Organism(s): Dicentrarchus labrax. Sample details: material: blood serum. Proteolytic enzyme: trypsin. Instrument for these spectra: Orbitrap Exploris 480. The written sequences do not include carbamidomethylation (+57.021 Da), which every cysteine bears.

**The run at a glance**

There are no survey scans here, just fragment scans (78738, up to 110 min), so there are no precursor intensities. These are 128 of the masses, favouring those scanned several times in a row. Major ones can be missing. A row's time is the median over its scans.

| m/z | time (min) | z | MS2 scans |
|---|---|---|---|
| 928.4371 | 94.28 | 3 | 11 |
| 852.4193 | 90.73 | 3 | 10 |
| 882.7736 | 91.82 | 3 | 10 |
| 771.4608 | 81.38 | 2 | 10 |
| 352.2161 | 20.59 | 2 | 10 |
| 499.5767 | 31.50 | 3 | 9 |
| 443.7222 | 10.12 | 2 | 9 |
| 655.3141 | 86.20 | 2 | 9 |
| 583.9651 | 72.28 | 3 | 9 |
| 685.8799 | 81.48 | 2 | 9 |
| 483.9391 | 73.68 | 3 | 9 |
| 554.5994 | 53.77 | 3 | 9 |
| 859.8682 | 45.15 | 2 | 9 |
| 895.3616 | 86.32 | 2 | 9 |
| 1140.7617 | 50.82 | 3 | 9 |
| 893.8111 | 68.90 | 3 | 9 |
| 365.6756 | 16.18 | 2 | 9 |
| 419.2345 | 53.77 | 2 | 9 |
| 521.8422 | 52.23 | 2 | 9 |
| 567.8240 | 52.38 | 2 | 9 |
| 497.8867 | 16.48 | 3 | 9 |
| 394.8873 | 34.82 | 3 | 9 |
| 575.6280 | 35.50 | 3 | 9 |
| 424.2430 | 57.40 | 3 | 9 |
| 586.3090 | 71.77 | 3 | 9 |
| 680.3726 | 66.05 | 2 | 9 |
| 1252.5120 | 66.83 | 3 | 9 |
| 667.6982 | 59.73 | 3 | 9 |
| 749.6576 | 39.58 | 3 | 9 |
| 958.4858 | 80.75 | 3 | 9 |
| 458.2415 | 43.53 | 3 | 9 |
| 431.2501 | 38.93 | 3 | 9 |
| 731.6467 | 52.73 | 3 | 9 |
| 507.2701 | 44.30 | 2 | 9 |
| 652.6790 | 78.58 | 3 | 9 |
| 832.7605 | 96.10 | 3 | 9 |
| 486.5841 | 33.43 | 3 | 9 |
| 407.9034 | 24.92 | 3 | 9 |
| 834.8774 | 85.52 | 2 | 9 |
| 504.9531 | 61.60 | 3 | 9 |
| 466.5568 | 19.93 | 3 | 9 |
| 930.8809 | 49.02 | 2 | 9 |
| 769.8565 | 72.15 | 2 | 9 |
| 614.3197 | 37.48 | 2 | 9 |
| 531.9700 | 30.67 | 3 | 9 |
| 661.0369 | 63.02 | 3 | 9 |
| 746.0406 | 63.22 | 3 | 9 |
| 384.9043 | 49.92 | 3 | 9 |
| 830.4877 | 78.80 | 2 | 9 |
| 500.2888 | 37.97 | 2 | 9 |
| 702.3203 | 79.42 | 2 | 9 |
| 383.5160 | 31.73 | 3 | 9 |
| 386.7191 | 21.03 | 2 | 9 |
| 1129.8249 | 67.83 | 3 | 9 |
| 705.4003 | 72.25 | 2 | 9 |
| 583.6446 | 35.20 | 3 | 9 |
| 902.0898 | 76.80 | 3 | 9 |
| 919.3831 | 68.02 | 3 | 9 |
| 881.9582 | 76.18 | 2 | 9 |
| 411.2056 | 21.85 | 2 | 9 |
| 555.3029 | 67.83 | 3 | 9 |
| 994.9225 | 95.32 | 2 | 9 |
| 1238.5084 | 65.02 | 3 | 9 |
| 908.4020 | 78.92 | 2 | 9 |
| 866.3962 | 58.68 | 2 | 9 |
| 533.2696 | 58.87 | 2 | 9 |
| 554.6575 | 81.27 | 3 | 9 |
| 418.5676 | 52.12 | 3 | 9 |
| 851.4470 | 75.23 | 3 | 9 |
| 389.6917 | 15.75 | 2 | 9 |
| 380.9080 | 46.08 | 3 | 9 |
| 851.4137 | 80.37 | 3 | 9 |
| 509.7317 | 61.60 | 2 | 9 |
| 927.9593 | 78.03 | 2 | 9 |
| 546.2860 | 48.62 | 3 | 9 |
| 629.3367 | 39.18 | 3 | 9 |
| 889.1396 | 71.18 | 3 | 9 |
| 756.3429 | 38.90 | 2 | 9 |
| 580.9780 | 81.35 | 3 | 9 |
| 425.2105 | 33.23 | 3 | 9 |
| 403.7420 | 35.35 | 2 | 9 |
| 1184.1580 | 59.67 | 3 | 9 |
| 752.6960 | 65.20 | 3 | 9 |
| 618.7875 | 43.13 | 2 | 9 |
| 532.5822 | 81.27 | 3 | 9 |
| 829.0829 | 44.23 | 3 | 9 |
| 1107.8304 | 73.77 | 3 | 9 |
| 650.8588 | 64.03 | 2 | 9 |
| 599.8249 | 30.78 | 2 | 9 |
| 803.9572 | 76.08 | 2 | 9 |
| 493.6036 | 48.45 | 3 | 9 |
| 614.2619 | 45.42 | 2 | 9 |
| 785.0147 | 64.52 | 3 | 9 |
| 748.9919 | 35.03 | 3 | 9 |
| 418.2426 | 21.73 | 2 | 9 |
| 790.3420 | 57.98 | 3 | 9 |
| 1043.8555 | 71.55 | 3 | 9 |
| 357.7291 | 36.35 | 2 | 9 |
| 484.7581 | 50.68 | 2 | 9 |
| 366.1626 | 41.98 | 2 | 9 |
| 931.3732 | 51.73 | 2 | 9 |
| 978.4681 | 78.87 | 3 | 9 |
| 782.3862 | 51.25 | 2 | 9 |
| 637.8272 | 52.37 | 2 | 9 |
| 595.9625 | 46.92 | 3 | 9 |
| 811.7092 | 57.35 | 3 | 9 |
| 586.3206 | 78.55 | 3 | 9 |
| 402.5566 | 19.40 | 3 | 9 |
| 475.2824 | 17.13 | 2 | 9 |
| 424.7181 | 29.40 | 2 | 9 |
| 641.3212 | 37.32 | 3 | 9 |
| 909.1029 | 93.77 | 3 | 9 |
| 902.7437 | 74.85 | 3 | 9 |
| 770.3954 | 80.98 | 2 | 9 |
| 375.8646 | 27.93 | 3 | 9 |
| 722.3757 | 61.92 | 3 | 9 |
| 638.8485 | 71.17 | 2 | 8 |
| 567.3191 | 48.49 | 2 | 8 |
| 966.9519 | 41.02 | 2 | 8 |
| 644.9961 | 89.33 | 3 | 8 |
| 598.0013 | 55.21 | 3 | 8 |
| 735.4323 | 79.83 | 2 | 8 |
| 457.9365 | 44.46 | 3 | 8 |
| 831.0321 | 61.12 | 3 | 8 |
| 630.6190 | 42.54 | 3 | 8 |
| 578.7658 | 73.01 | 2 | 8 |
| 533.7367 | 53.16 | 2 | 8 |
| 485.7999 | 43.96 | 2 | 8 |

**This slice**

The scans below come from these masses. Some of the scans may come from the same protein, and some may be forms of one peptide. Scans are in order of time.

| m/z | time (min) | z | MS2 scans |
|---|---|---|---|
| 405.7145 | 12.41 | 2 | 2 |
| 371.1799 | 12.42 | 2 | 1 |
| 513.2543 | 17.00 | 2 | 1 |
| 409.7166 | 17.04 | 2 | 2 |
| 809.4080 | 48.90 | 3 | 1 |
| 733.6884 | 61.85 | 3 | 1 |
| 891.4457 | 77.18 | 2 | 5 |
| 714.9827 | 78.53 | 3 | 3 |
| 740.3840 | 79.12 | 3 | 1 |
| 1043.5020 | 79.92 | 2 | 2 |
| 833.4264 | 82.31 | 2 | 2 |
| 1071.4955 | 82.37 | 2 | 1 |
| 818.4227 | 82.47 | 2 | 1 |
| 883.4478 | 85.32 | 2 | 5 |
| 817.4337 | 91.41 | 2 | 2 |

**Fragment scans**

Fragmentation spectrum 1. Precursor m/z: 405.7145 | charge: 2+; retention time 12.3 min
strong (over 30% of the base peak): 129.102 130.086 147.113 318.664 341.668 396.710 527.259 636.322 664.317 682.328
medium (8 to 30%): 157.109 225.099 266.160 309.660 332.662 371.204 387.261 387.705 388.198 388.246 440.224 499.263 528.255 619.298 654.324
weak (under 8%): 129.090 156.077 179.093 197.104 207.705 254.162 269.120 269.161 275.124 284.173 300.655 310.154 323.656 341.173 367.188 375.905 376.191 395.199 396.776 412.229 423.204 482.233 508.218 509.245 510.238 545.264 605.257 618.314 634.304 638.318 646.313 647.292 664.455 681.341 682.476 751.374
Peptide: RPGESHK [98%]
From: Ig-like domain-containing protein (A0A8C4F304)
Explained peaks:
mz,ion
147.113,y1
284.173,y2
371.204,y3
654.324,y6
254.162,b2
440.224,b4
527.259,b5
664.317,b6
332.662,b6^2
129.102,y1-18
130.086,y1-17
266.160,y2-18
482.233,y4-18
423.204,b4-17
509.245,b5-18
510.238,b5-17
646.313,b6-18
647.292,b6-17
323.656,b6-18^2
412.229,a4
499.263,a5
636.322,a6
396.710,p-18^2
197.104,internal SH-28
225.099,internal SH
508.218,internal PGESH

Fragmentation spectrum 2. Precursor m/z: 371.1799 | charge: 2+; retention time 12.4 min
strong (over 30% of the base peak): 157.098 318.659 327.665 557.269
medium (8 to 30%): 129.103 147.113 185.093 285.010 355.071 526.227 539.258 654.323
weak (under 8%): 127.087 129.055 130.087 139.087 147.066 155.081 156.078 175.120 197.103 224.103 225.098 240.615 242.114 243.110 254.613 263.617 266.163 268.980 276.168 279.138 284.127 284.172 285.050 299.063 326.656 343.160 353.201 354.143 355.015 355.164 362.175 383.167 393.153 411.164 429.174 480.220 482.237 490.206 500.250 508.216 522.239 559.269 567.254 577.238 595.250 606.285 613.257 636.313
Peptide: SPGESHK [98%]
From: Immunoglobulin heavy variable 10-1 (A0A8P4JYJ8)
Explained peaks:
mz,ion
147.113,y1
284.172,y2
500.250,y4
557.269,y5
279.138,y5^2
654.323,y6
327.665,y6^2
185.093,b2
242.114,b3
595.250,b6
129.103,y1-18
130.087,y1-17
266.163,y2-18
482.237,y4-18
539.258,y5-18
636.313,y6-18
318.659,y6-18^2
224.103,b3-18
577.238,b6-18
157.098,a2
567.254,a6
362.175,p-18^2
127.087,internal PG-28
155.081,internal PG
197.103,internal SH-28
225.098,internal SH
284.127,internal PGE
354.143,internal ESH
411.164,internal GESH
508.216,internal PGESH

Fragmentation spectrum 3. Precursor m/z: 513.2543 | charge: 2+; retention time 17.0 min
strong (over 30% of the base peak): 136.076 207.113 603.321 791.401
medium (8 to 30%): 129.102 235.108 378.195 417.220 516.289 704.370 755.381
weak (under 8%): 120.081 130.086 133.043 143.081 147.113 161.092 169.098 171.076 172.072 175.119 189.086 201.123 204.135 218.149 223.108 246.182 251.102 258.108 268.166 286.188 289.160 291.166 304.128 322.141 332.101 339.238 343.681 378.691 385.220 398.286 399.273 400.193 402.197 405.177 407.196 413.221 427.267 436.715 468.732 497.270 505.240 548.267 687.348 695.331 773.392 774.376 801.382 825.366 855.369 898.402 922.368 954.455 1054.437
Peptide: AYSTSVQNR [99%]
From: Ig-like domain-containing protein (A0A8C4F304)
Explained peaks:
mz,ion
175.119,y1
289.160,y2
417.220,y3
516.289,y4
603.321,y5
704.370,y6
791.401,y7
954.455,y8
235.108,b2
322.141,b3
400.193,y3-17
687.348,y6-17
343.681,y6-18^2
773.392,y7-18
774.376,y7-17
468.732,y8-18^2
304.128,b3-18
405.177,b4-18
207.113,a2
161.092,internal ST-28
171.076,internal ST-18
189.086,internal ST
223.108,internal YS-28
251.102,internal YS
136.076,imm. Y
Probably mixed in: NGCFEQSGK, charge 2, m/z 513.72; its peaks: y1 147.113, b2 172.072, y2 204.135, y3 291.166, b3 332.101, y5 548.267, y6 695.331, y7 855.369

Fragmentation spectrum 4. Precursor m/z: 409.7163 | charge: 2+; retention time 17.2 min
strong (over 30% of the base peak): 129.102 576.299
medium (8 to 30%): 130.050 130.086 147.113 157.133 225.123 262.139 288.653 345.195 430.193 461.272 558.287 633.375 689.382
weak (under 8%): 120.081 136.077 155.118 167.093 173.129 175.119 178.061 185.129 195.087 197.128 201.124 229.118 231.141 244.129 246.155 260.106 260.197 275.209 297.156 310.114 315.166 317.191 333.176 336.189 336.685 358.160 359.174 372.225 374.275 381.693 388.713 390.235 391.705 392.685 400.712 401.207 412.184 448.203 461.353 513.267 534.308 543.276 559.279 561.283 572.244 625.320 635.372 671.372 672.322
Peptide: LEDNSLK [60%]
Explained peaks:
mz,ion
147.113,y1
260.197,y2
461.272,y4
231.141,y4^2
576.299,y5
288.653,y5^2
358.160,b3
672.322,b6
129.102,y1-18
130.086,y1-17
558.287,y5-18
225.123,b2-18
400.712,p-18^2
401.207,p-17^2
173.129,internal SL-28
201.124,internal SL
297.156,internal NSL-18
315.166,internal NSL
430.193,internal DNSL

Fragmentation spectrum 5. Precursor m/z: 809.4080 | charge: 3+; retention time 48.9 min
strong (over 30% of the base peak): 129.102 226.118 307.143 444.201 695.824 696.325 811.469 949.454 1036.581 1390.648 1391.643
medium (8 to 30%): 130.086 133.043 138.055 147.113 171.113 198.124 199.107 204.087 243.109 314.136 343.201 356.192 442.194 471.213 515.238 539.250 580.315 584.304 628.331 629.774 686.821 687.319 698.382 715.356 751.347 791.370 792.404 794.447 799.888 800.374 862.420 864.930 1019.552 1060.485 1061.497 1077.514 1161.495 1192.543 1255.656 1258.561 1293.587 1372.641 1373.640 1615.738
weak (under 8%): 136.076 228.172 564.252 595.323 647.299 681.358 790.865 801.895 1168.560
Peptide: VKDLNQLPQPTDQSFSLAHCK [99%]
From: Integrin beta (LOC127368572, A0A8P4G446)
Explained peaks:
mz,ion
147.113,y1
307.143,y2
444.201,y3
515.238,y4
628.331,y5
715.356,y6
862.420,y7
949.454,y8
1077.514,y9
1192.543,y10
1293.587,y11
647.299,y11^2
1390.648,y12
695.824,y12^2
1615.738,y14
864.930,y15^2
228.172,b2
343.201,b3
698.382,b6
811.469,b7
1036.581,b9
129.102,y1-18
130.086,y1-17
1060.485,y9-17
1372.641,y12-18
686.821,y12-18^2
687.319,y12-17^2
751.347,y13-17^2
681.358,b6-17
794.447,b7-17
1019.552,b9-17
171.113,internal PT-28
198.124,internal PQ-28
199.107,internal PT
226.118,internal PQ
243.109,internal NQ
314.136,internal PTD
356.192,internal LNQ
442.194,internal QPTD
133.043,imm. C(cam)
696.325,y12^2 13C
1061.497,y9-17 13C
1373.640,y12-18 13C
1391.643,y12 13C

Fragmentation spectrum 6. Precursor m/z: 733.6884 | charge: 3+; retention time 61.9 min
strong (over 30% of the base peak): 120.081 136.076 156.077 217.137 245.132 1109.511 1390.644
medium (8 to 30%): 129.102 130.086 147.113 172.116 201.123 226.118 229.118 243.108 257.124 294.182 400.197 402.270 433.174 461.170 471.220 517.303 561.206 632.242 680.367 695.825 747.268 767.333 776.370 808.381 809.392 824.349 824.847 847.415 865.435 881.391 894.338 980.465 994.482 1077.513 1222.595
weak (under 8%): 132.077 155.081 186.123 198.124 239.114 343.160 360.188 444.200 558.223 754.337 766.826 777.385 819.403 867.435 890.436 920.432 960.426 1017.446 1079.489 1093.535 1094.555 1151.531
Compared with scan 5, the neutral mass is about 227.16 Da lighter. Shared peaks include scan 5's y1, y3, y9, y12 and y12^2. Shifted by that mass: scan 5's b6 to 471.220 (b4 here).
Peptide: DLNQLPQPTDQSFSLAHCK [90%]
From: Integrin beta (LOC127368572, A0A8P4G446)
Explained peaks:
mz,ion
147.113,y1
444.200,y3
1077.513,y9
1390.644,y12
695.825,y12^2
808.381,y14^2
229.118,b2
343.160,b3
471.220,b4
129.102,y1-18
130.086,y1-17
920.432,y16-17^2
201.123,a2
120.081,imm. F
Probably mixed in: MLIDGQEYDGVVK, charge 2, m/z 733.86; its peaks: b2 245.132, y4 402.270, y9 994.482, y10 1109.511, y11 1222.595

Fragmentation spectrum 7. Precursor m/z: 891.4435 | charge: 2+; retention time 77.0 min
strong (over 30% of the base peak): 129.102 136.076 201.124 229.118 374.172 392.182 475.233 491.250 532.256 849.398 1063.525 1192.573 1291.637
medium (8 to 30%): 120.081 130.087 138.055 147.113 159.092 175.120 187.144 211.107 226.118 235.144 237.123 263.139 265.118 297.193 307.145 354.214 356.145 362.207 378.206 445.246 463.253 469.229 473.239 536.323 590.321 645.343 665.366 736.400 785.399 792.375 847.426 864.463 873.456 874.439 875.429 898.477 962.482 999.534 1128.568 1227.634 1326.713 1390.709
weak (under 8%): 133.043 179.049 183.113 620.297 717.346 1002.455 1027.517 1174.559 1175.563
Peptide: EVYVVETLGM(ox)IGPAKC [99%]
From: Integrin beta (LOC127368572, A0A8P4G446)
Explained peaks:
mz,ion
179.049,y1
307.145,y2
475.233,y4
532.256,y5
645.343,y6
792.375,y7
849.398,y8
962.482,y9
1063.525,y10
1192.573,y11
1291.637,y12
1390.709,y13
229.118,b2
392.182,b3
491.250,b4
590.321,b5
785.399,y8-64
898.477,y9-64
999.534,y10-64
1128.568,y11-64
1174.559,y11-18
1227.634,y12-64
1326.713,y13-64
211.107,b2-18
374.172,b3-18
473.239,b4-18
201.124,a2
463.253,a4
226.118,internal GPA
235.144,internal VY-28
263.139,internal VY
297.193,internal PAK
354.214,internal GPAK
362.207,internal VYV
133.043,imm. C(cam)
136.076,imm. Y
1175.563,y11-18 13C

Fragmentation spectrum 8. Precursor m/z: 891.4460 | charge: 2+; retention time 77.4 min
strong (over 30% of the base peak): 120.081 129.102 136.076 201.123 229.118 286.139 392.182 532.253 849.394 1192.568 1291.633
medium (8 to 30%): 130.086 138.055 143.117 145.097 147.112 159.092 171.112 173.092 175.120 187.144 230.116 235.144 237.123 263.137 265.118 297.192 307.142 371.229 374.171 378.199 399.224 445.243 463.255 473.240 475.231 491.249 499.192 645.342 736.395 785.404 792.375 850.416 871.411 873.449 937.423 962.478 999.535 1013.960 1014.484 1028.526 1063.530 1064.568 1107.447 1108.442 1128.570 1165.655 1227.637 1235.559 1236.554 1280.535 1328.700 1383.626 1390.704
The same precursor as scan 7 and at about the same time. The peaks in common include that scan's y6, y7, y8, y9, y10, y11, y12 and y13.
Peptide: EVYVVETLGM(ox)IGPAKC [99%]
From: Integrin beta (LOC127368572, A0A8P4G446)
Explained peaks:
mz,ion
307.142,y2
475.231,y4
532.253,y5
645.342,y6
792.375,y7
849.394,y8
962.478,y9
1063.530,y10
1192.568,y11
1291.633,y12
1390.704,y13
229.118,b2
392.182,b3
491.249,b4
1128.570,y11-64
1227.637,y12-64
374.171,b3-18
473.240,b4-18
201.123,a2
463.255,a4
143.117,internal LG-28
171.112,internal LG
235.144,internal VY-28
263.137,internal VY
297.192,internal PAK
136.076,imm. Y

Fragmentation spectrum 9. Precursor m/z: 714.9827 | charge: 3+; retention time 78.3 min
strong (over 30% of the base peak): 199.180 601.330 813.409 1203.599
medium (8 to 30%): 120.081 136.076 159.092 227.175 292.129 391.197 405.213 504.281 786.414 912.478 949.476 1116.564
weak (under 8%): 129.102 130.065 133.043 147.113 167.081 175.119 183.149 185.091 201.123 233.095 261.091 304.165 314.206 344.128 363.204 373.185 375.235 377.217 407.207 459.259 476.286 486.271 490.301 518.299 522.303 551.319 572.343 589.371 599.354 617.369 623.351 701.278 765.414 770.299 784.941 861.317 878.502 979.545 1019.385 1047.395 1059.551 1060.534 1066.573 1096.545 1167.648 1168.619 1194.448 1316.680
Peptide: ERDANDCWFYYTYAIR [99%]
From: Integrin beta (LOC127368572, A0A8P4G446)
Explained peaks:
mz,ion
175.119,y1
522.303,y4
623.351,y5
786.414,y6
949.476,y7
1096.545,y8
701.278,b6
861.317,b7
1047.395,b8
373.185,a3
120.081,imm. F
133.043,imm. C(cam)
136.076,imm. Y
159.092,imm. W
Probably mixed in: ILSGFVPDPESLR, charge 2, m/z 715.39; its peaks: b2 227.175, b3 314.206, y3 375.235, b5 518.299, y5 601.330, b6 617.369, y7 813.409, y8 912.478, y9 1059.551, y10 1116.564, y11 1203.599, y12 1316.680

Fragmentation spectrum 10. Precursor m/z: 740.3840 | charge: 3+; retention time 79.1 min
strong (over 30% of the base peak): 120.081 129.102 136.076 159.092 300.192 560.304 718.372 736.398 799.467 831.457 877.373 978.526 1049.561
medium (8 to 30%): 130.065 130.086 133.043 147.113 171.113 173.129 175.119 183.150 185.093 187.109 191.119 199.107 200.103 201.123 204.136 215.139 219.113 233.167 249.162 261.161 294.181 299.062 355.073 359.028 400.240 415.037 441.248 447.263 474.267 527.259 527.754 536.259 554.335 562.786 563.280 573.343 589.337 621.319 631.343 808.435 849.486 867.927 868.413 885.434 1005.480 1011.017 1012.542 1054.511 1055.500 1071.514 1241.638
Peptide: QAEEKGLEWVAFISAPSGATK [99%]
From: Immunoglobulin heavy variable 10-1 (A0A8P4JYJ8)
Explained peaks:
mz,ion
147.113,y1
560.304,y6
631.343,y7
718.372,y8
831.457,y9
978.526,y10
1049.561,y11
200.103,b2
885.434,b8
1071.514,b9
536.259,b9^2
621.319,b11^2
129.102,y1-18
130.086,y1-17
808.435,y16-18^2
868.413,b8-17
527.259,b9-18^2
527.754,b9-17^2
171.113,internal GL
173.129,internal IS-28
185.093,internal PS
191.119,internal AF-28
201.123,internal IS
219.113,internal AF
233.167,internal FI-28
261.161,internal FI
120.081,imm. F
159.092,imm. W
Probably mixed in: DIKHDDQDQLYLYVLGER, charge 3, m/z 740.70; its peaks: y1 175.119, y4 474.267, y6 736.398, y7 849.486, y8 1012.542

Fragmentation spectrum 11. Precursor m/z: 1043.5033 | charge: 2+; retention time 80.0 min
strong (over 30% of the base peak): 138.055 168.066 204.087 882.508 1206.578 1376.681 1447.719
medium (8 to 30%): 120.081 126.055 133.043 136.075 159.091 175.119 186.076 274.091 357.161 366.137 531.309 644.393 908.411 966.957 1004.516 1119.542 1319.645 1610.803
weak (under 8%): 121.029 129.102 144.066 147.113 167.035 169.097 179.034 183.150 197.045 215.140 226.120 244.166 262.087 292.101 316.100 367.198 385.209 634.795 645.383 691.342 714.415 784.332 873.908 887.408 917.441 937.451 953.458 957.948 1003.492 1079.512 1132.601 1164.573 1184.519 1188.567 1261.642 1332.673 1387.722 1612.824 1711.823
Peptide: LTCTYAGISDSSADIGWIR [99%]
From: Immunoglobulin heavy variable 10-1 (A0A8P4JYJ8)
Explained peaks:
mz,ion
175.119,y1
531.309,y4
644.393,y5
1004.516,y9
1119.542,y10
1206.578,y11
1319.645,y12
1376.681,y13
1447.719,y14
1610.803,y15
1711.823,y16
215.140,b2
1188.567,y11-18
357.161,b3-18
133.043,imm. C(cam)
136.075,imm. Y
159.091,imm. W

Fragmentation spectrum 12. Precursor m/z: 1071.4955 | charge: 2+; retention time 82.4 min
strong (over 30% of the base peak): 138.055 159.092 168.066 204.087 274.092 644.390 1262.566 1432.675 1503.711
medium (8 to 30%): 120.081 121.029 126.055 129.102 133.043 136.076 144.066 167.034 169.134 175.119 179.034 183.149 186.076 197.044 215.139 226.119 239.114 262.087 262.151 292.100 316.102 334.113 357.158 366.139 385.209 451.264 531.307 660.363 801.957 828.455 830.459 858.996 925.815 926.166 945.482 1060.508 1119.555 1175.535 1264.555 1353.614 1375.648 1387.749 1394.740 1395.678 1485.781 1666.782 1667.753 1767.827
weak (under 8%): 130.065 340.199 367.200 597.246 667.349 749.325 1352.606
Peptide: LTCTYAGISDDDADIGWIR [99%]
From: Ig-like domain-containing protein (A0A8C4F304)
Explained peaks:
mz,ion
175.119,y1
531.307,y4
644.390,y5
830.459,y7
945.482,y8
1060.508,y9
1175.535,y10
1262.566,y11
1375.648,y12
1432.675,y13
1503.711,y14
1666.782,y15
1767.827,y16
215.139,b2
357.158,b3-18
749.325,b7-18
133.043,imm. C(cam)
136.076,imm. Y
159.092,imm. W

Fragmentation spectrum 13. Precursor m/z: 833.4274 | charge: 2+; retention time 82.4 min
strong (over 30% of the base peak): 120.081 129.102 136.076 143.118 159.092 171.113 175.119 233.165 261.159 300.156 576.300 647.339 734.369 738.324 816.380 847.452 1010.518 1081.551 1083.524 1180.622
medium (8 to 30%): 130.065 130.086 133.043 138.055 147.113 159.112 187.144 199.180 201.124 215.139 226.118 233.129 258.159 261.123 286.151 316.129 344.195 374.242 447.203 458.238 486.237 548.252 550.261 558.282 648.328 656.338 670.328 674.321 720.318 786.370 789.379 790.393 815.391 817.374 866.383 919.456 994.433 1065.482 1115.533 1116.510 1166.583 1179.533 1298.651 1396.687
Peptide: GLEWVAYISAPSGSTK [99%]
From: a variant or close relative of Ig-like domain-containing protein (A0A8C4F304)
Explained peaks:
mz,ion
147.113,y1
576.300,y6
647.339,y7
734.369,y8
847.452,y9
1010.518,y10
1081.551,y11
1180.622,y12
171.113,b2
300.156,b3
486.237,b4
656.338,b6
129.102,y1-18
130.086,y1-17
143.118,a2
458.238,a4
201.124,internal IS
316.129,internal EW
136.076,imm. Y
159.092,imm. W

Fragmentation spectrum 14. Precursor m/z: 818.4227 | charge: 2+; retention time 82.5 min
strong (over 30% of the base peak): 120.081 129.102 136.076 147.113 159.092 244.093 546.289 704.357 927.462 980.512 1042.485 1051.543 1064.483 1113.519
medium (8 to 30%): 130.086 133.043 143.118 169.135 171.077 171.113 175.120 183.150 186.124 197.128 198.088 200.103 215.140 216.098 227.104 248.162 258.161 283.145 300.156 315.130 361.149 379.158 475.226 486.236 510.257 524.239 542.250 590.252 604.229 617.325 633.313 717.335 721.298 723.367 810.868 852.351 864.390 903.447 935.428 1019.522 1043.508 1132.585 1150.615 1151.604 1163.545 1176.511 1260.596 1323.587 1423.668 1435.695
Peptide: GLEWVAYISAPSGGTK [99%]
From: Ig-like domain-containing protein (A0A8C4F304)
Explained peaks:
mz,ion
147.113,y1
248.162,y2
546.289,y6
617.325,y7
704.357,y8
980.512,y10
1051.543,y11
1150.615,y12
171.113,b2
300.156,b3
486.236,b4
1019.522,b9
129.102,y1-18
130.086,y1-17
143.118,a2
198.088,internal GGT-18
216.098,internal GGT
136.076,imm. Y
159.092,imm. W

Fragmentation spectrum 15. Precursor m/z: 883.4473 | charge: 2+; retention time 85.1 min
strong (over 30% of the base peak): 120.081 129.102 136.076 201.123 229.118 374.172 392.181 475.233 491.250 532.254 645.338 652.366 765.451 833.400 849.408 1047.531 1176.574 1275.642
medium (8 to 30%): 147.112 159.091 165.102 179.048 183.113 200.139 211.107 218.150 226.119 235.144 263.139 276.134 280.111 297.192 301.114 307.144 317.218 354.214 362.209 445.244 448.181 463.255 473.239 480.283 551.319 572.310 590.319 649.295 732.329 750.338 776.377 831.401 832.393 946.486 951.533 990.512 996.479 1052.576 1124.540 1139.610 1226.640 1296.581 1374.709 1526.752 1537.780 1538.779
Compared with scan 7, the neutral mass is about 15.99 Da lighter. The peaks in common include scan 7's b3, b4, b5, y1, y2, y4, y5 and y6. Moved by the same mass: scan 7's y7 to 776.377, y8 to 833.400, y9 to 946.486, y10 to 1047.531, y11 to 1176.574.
Peptide: EVYVVETLGMIGPAKC [99%]
From: Integrin beta (LOC127368572, A0A8P4G446)
Explained peaks:
mz,ion
179.048,y1
307.144,y2
475.233,y4
532.254,y5
645.338,y6
776.377,y7
833.400,y8
946.486,y9
1047.531,y10
1176.574,y11
1275.642,y12
1374.709,y13
1537.780,y14
229.118,b2
392.181,b3
491.250,b4
590.319,b5
990.512,b9
211.107,b2-18
374.172,b3-18
473.239,b4-18
572.310,b5-18
201.123,a2
463.255,a4
200.139,internal AK
226.119,internal GPA
235.144,internal VY-28
263.139,internal VY
297.192,internal PAK
354.214,internal GPAK
362.209,internal VYV
136.076,imm. Y
1538.779,y14 13C
Probably mixed in: KNDGSFTVFQGDQSSTWLTAYVAK, charge 3, m/z 884.10; its peaks: y1 147.112, y2 218.150, y3 317.218, y4 480.283, y5 551.319, b6 649.295, y6 652.366, b7 750.338, y7 765.451, b8 849.408, y8 951.533, b9 996.479, y9 1052.576, b10 1124.540, y10 1139.610, y11 1226.640, b12 1296.581, y14 1526.752

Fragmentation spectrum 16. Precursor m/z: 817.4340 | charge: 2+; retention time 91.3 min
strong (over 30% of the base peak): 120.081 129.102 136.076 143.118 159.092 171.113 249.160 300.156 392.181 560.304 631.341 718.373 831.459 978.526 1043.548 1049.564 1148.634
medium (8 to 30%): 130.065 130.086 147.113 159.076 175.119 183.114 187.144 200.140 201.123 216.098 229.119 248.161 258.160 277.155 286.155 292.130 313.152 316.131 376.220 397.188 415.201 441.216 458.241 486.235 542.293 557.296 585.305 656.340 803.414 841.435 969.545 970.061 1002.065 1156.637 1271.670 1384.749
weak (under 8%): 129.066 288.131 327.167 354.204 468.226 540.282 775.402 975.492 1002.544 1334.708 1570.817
Relative to scan 10, the neutral mass is about 585.28 Da lighter. The peaks in common include scan 10's y1, y6, y7, y8, y9, y10 and y11. Moved by the same mass: that scan's b8 to 300.156 (b3 here), b9 to 486.235 (b4 here).
Peptide: GLEWVAFISAPSGATK [99%]
From: Immunoglobulin heavy variable 10-1 (A0A8P4JYJ8)
Explained peaks:
mz,ion
147.113,y1
248.161,y2
376.220,y4
560.304,y6
631.341,y7
718.373,y8
831.459,y9
978.526,y10
1049.564,y11
1148.634,y12
1334.708,y13
171.113,b2
300.156,b3
486.235,b4
585.305,b5
656.340,b6
803.414,b7
129.102,y1-18
130.086,y1-17
542.293,y6-18
468.226,b4-18
143.118,a2
458.241,a4
129.066,internal GA
159.076,internal SA
183.114,internal IS-18
201.123,internal IS
216.098,internal SGA
258.160,internal WV-28
286.155,internal WV
313.152,internal APSG
316.131,internal EW
397.188,internal EWV-18
415.201,internal EWV
120.081,imm. F
159.092,imm. W

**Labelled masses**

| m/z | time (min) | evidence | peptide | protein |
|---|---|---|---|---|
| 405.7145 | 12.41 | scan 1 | RPGESHK | Ig-like domain-containing protein (A0A8C4F304) |
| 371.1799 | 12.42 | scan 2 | SPGESHK | Immunoglobulin heavy variable 10-1 (A0A8P4JYJ8) |
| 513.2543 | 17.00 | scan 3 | AYSTSVQNR | Ig-like domain-containing protein (A0A8C4F304) |
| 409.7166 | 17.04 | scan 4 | LEDNSLK (uncertain) | - |
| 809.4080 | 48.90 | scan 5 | VKDLNQLPQPTDQSFSLAHCK | Integrin beta (A0A8P4G446) |
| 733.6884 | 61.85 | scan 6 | DLNQLPQPTDQSFSLAHCK | Integrin beta (A0A8P4G446) |
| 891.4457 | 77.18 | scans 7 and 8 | EVYVVETLGM(ox)IGPAKC | Integrin beta (A0A8P4G446) |
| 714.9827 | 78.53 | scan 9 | ERDANDCWFYYTYAIR | Integrin beta (A0A8P4G446) |
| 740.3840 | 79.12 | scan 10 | QAEEKGLEWVAFISAPSGATK | Immunoglobulin heavy variable 10-1 (A0A8P4JYJ8) |
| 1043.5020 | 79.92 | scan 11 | LTCTYAGISDSSADIGWIR | Immunoglobulin heavy variable 10-1 (A0A8P4JYJ8) |
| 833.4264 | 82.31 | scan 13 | GLEWVAYISAPSGSTK | a variant or close relative of Ig-like domain-containing protein (A0A8C4F304) |
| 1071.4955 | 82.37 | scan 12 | LTCTYAGISDDDADIGWIR | Ig-like domain-containing protein (A0A8C4F304) |
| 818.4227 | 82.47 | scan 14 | GLEWVAYISAPSGGTK | Ig-like domain-containing protein (A0A8C4F304) |
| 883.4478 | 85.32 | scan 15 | EVYVVETLGMIGPAKC | Integrin beta (A0A8P4G446) |
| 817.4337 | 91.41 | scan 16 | GLEWVAFISAPSGATK | Immunoglobulin heavy variable 10-1 (A0A8P4JYJ8) |

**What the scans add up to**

- Scans 1, 3, 12, 13 and 14: 5 peptides of Ig-like domain-containing protein (A0A8C4F304) or of its close relatives.
- Scans 2, 10, 11 and 16: 4 peptides of Immunoglobulin heavy variable 10-1 (A0A8P4JYJ8). These scans cover residues 37-83 of its 126 residues.
- Scans 5, 6, 7, 8, 9 and 15: 4 peptides of Integrin beta (LOC127368572, A0A8P4G446). These scans cover residues 699-735 and 740-755 of its 755 residues.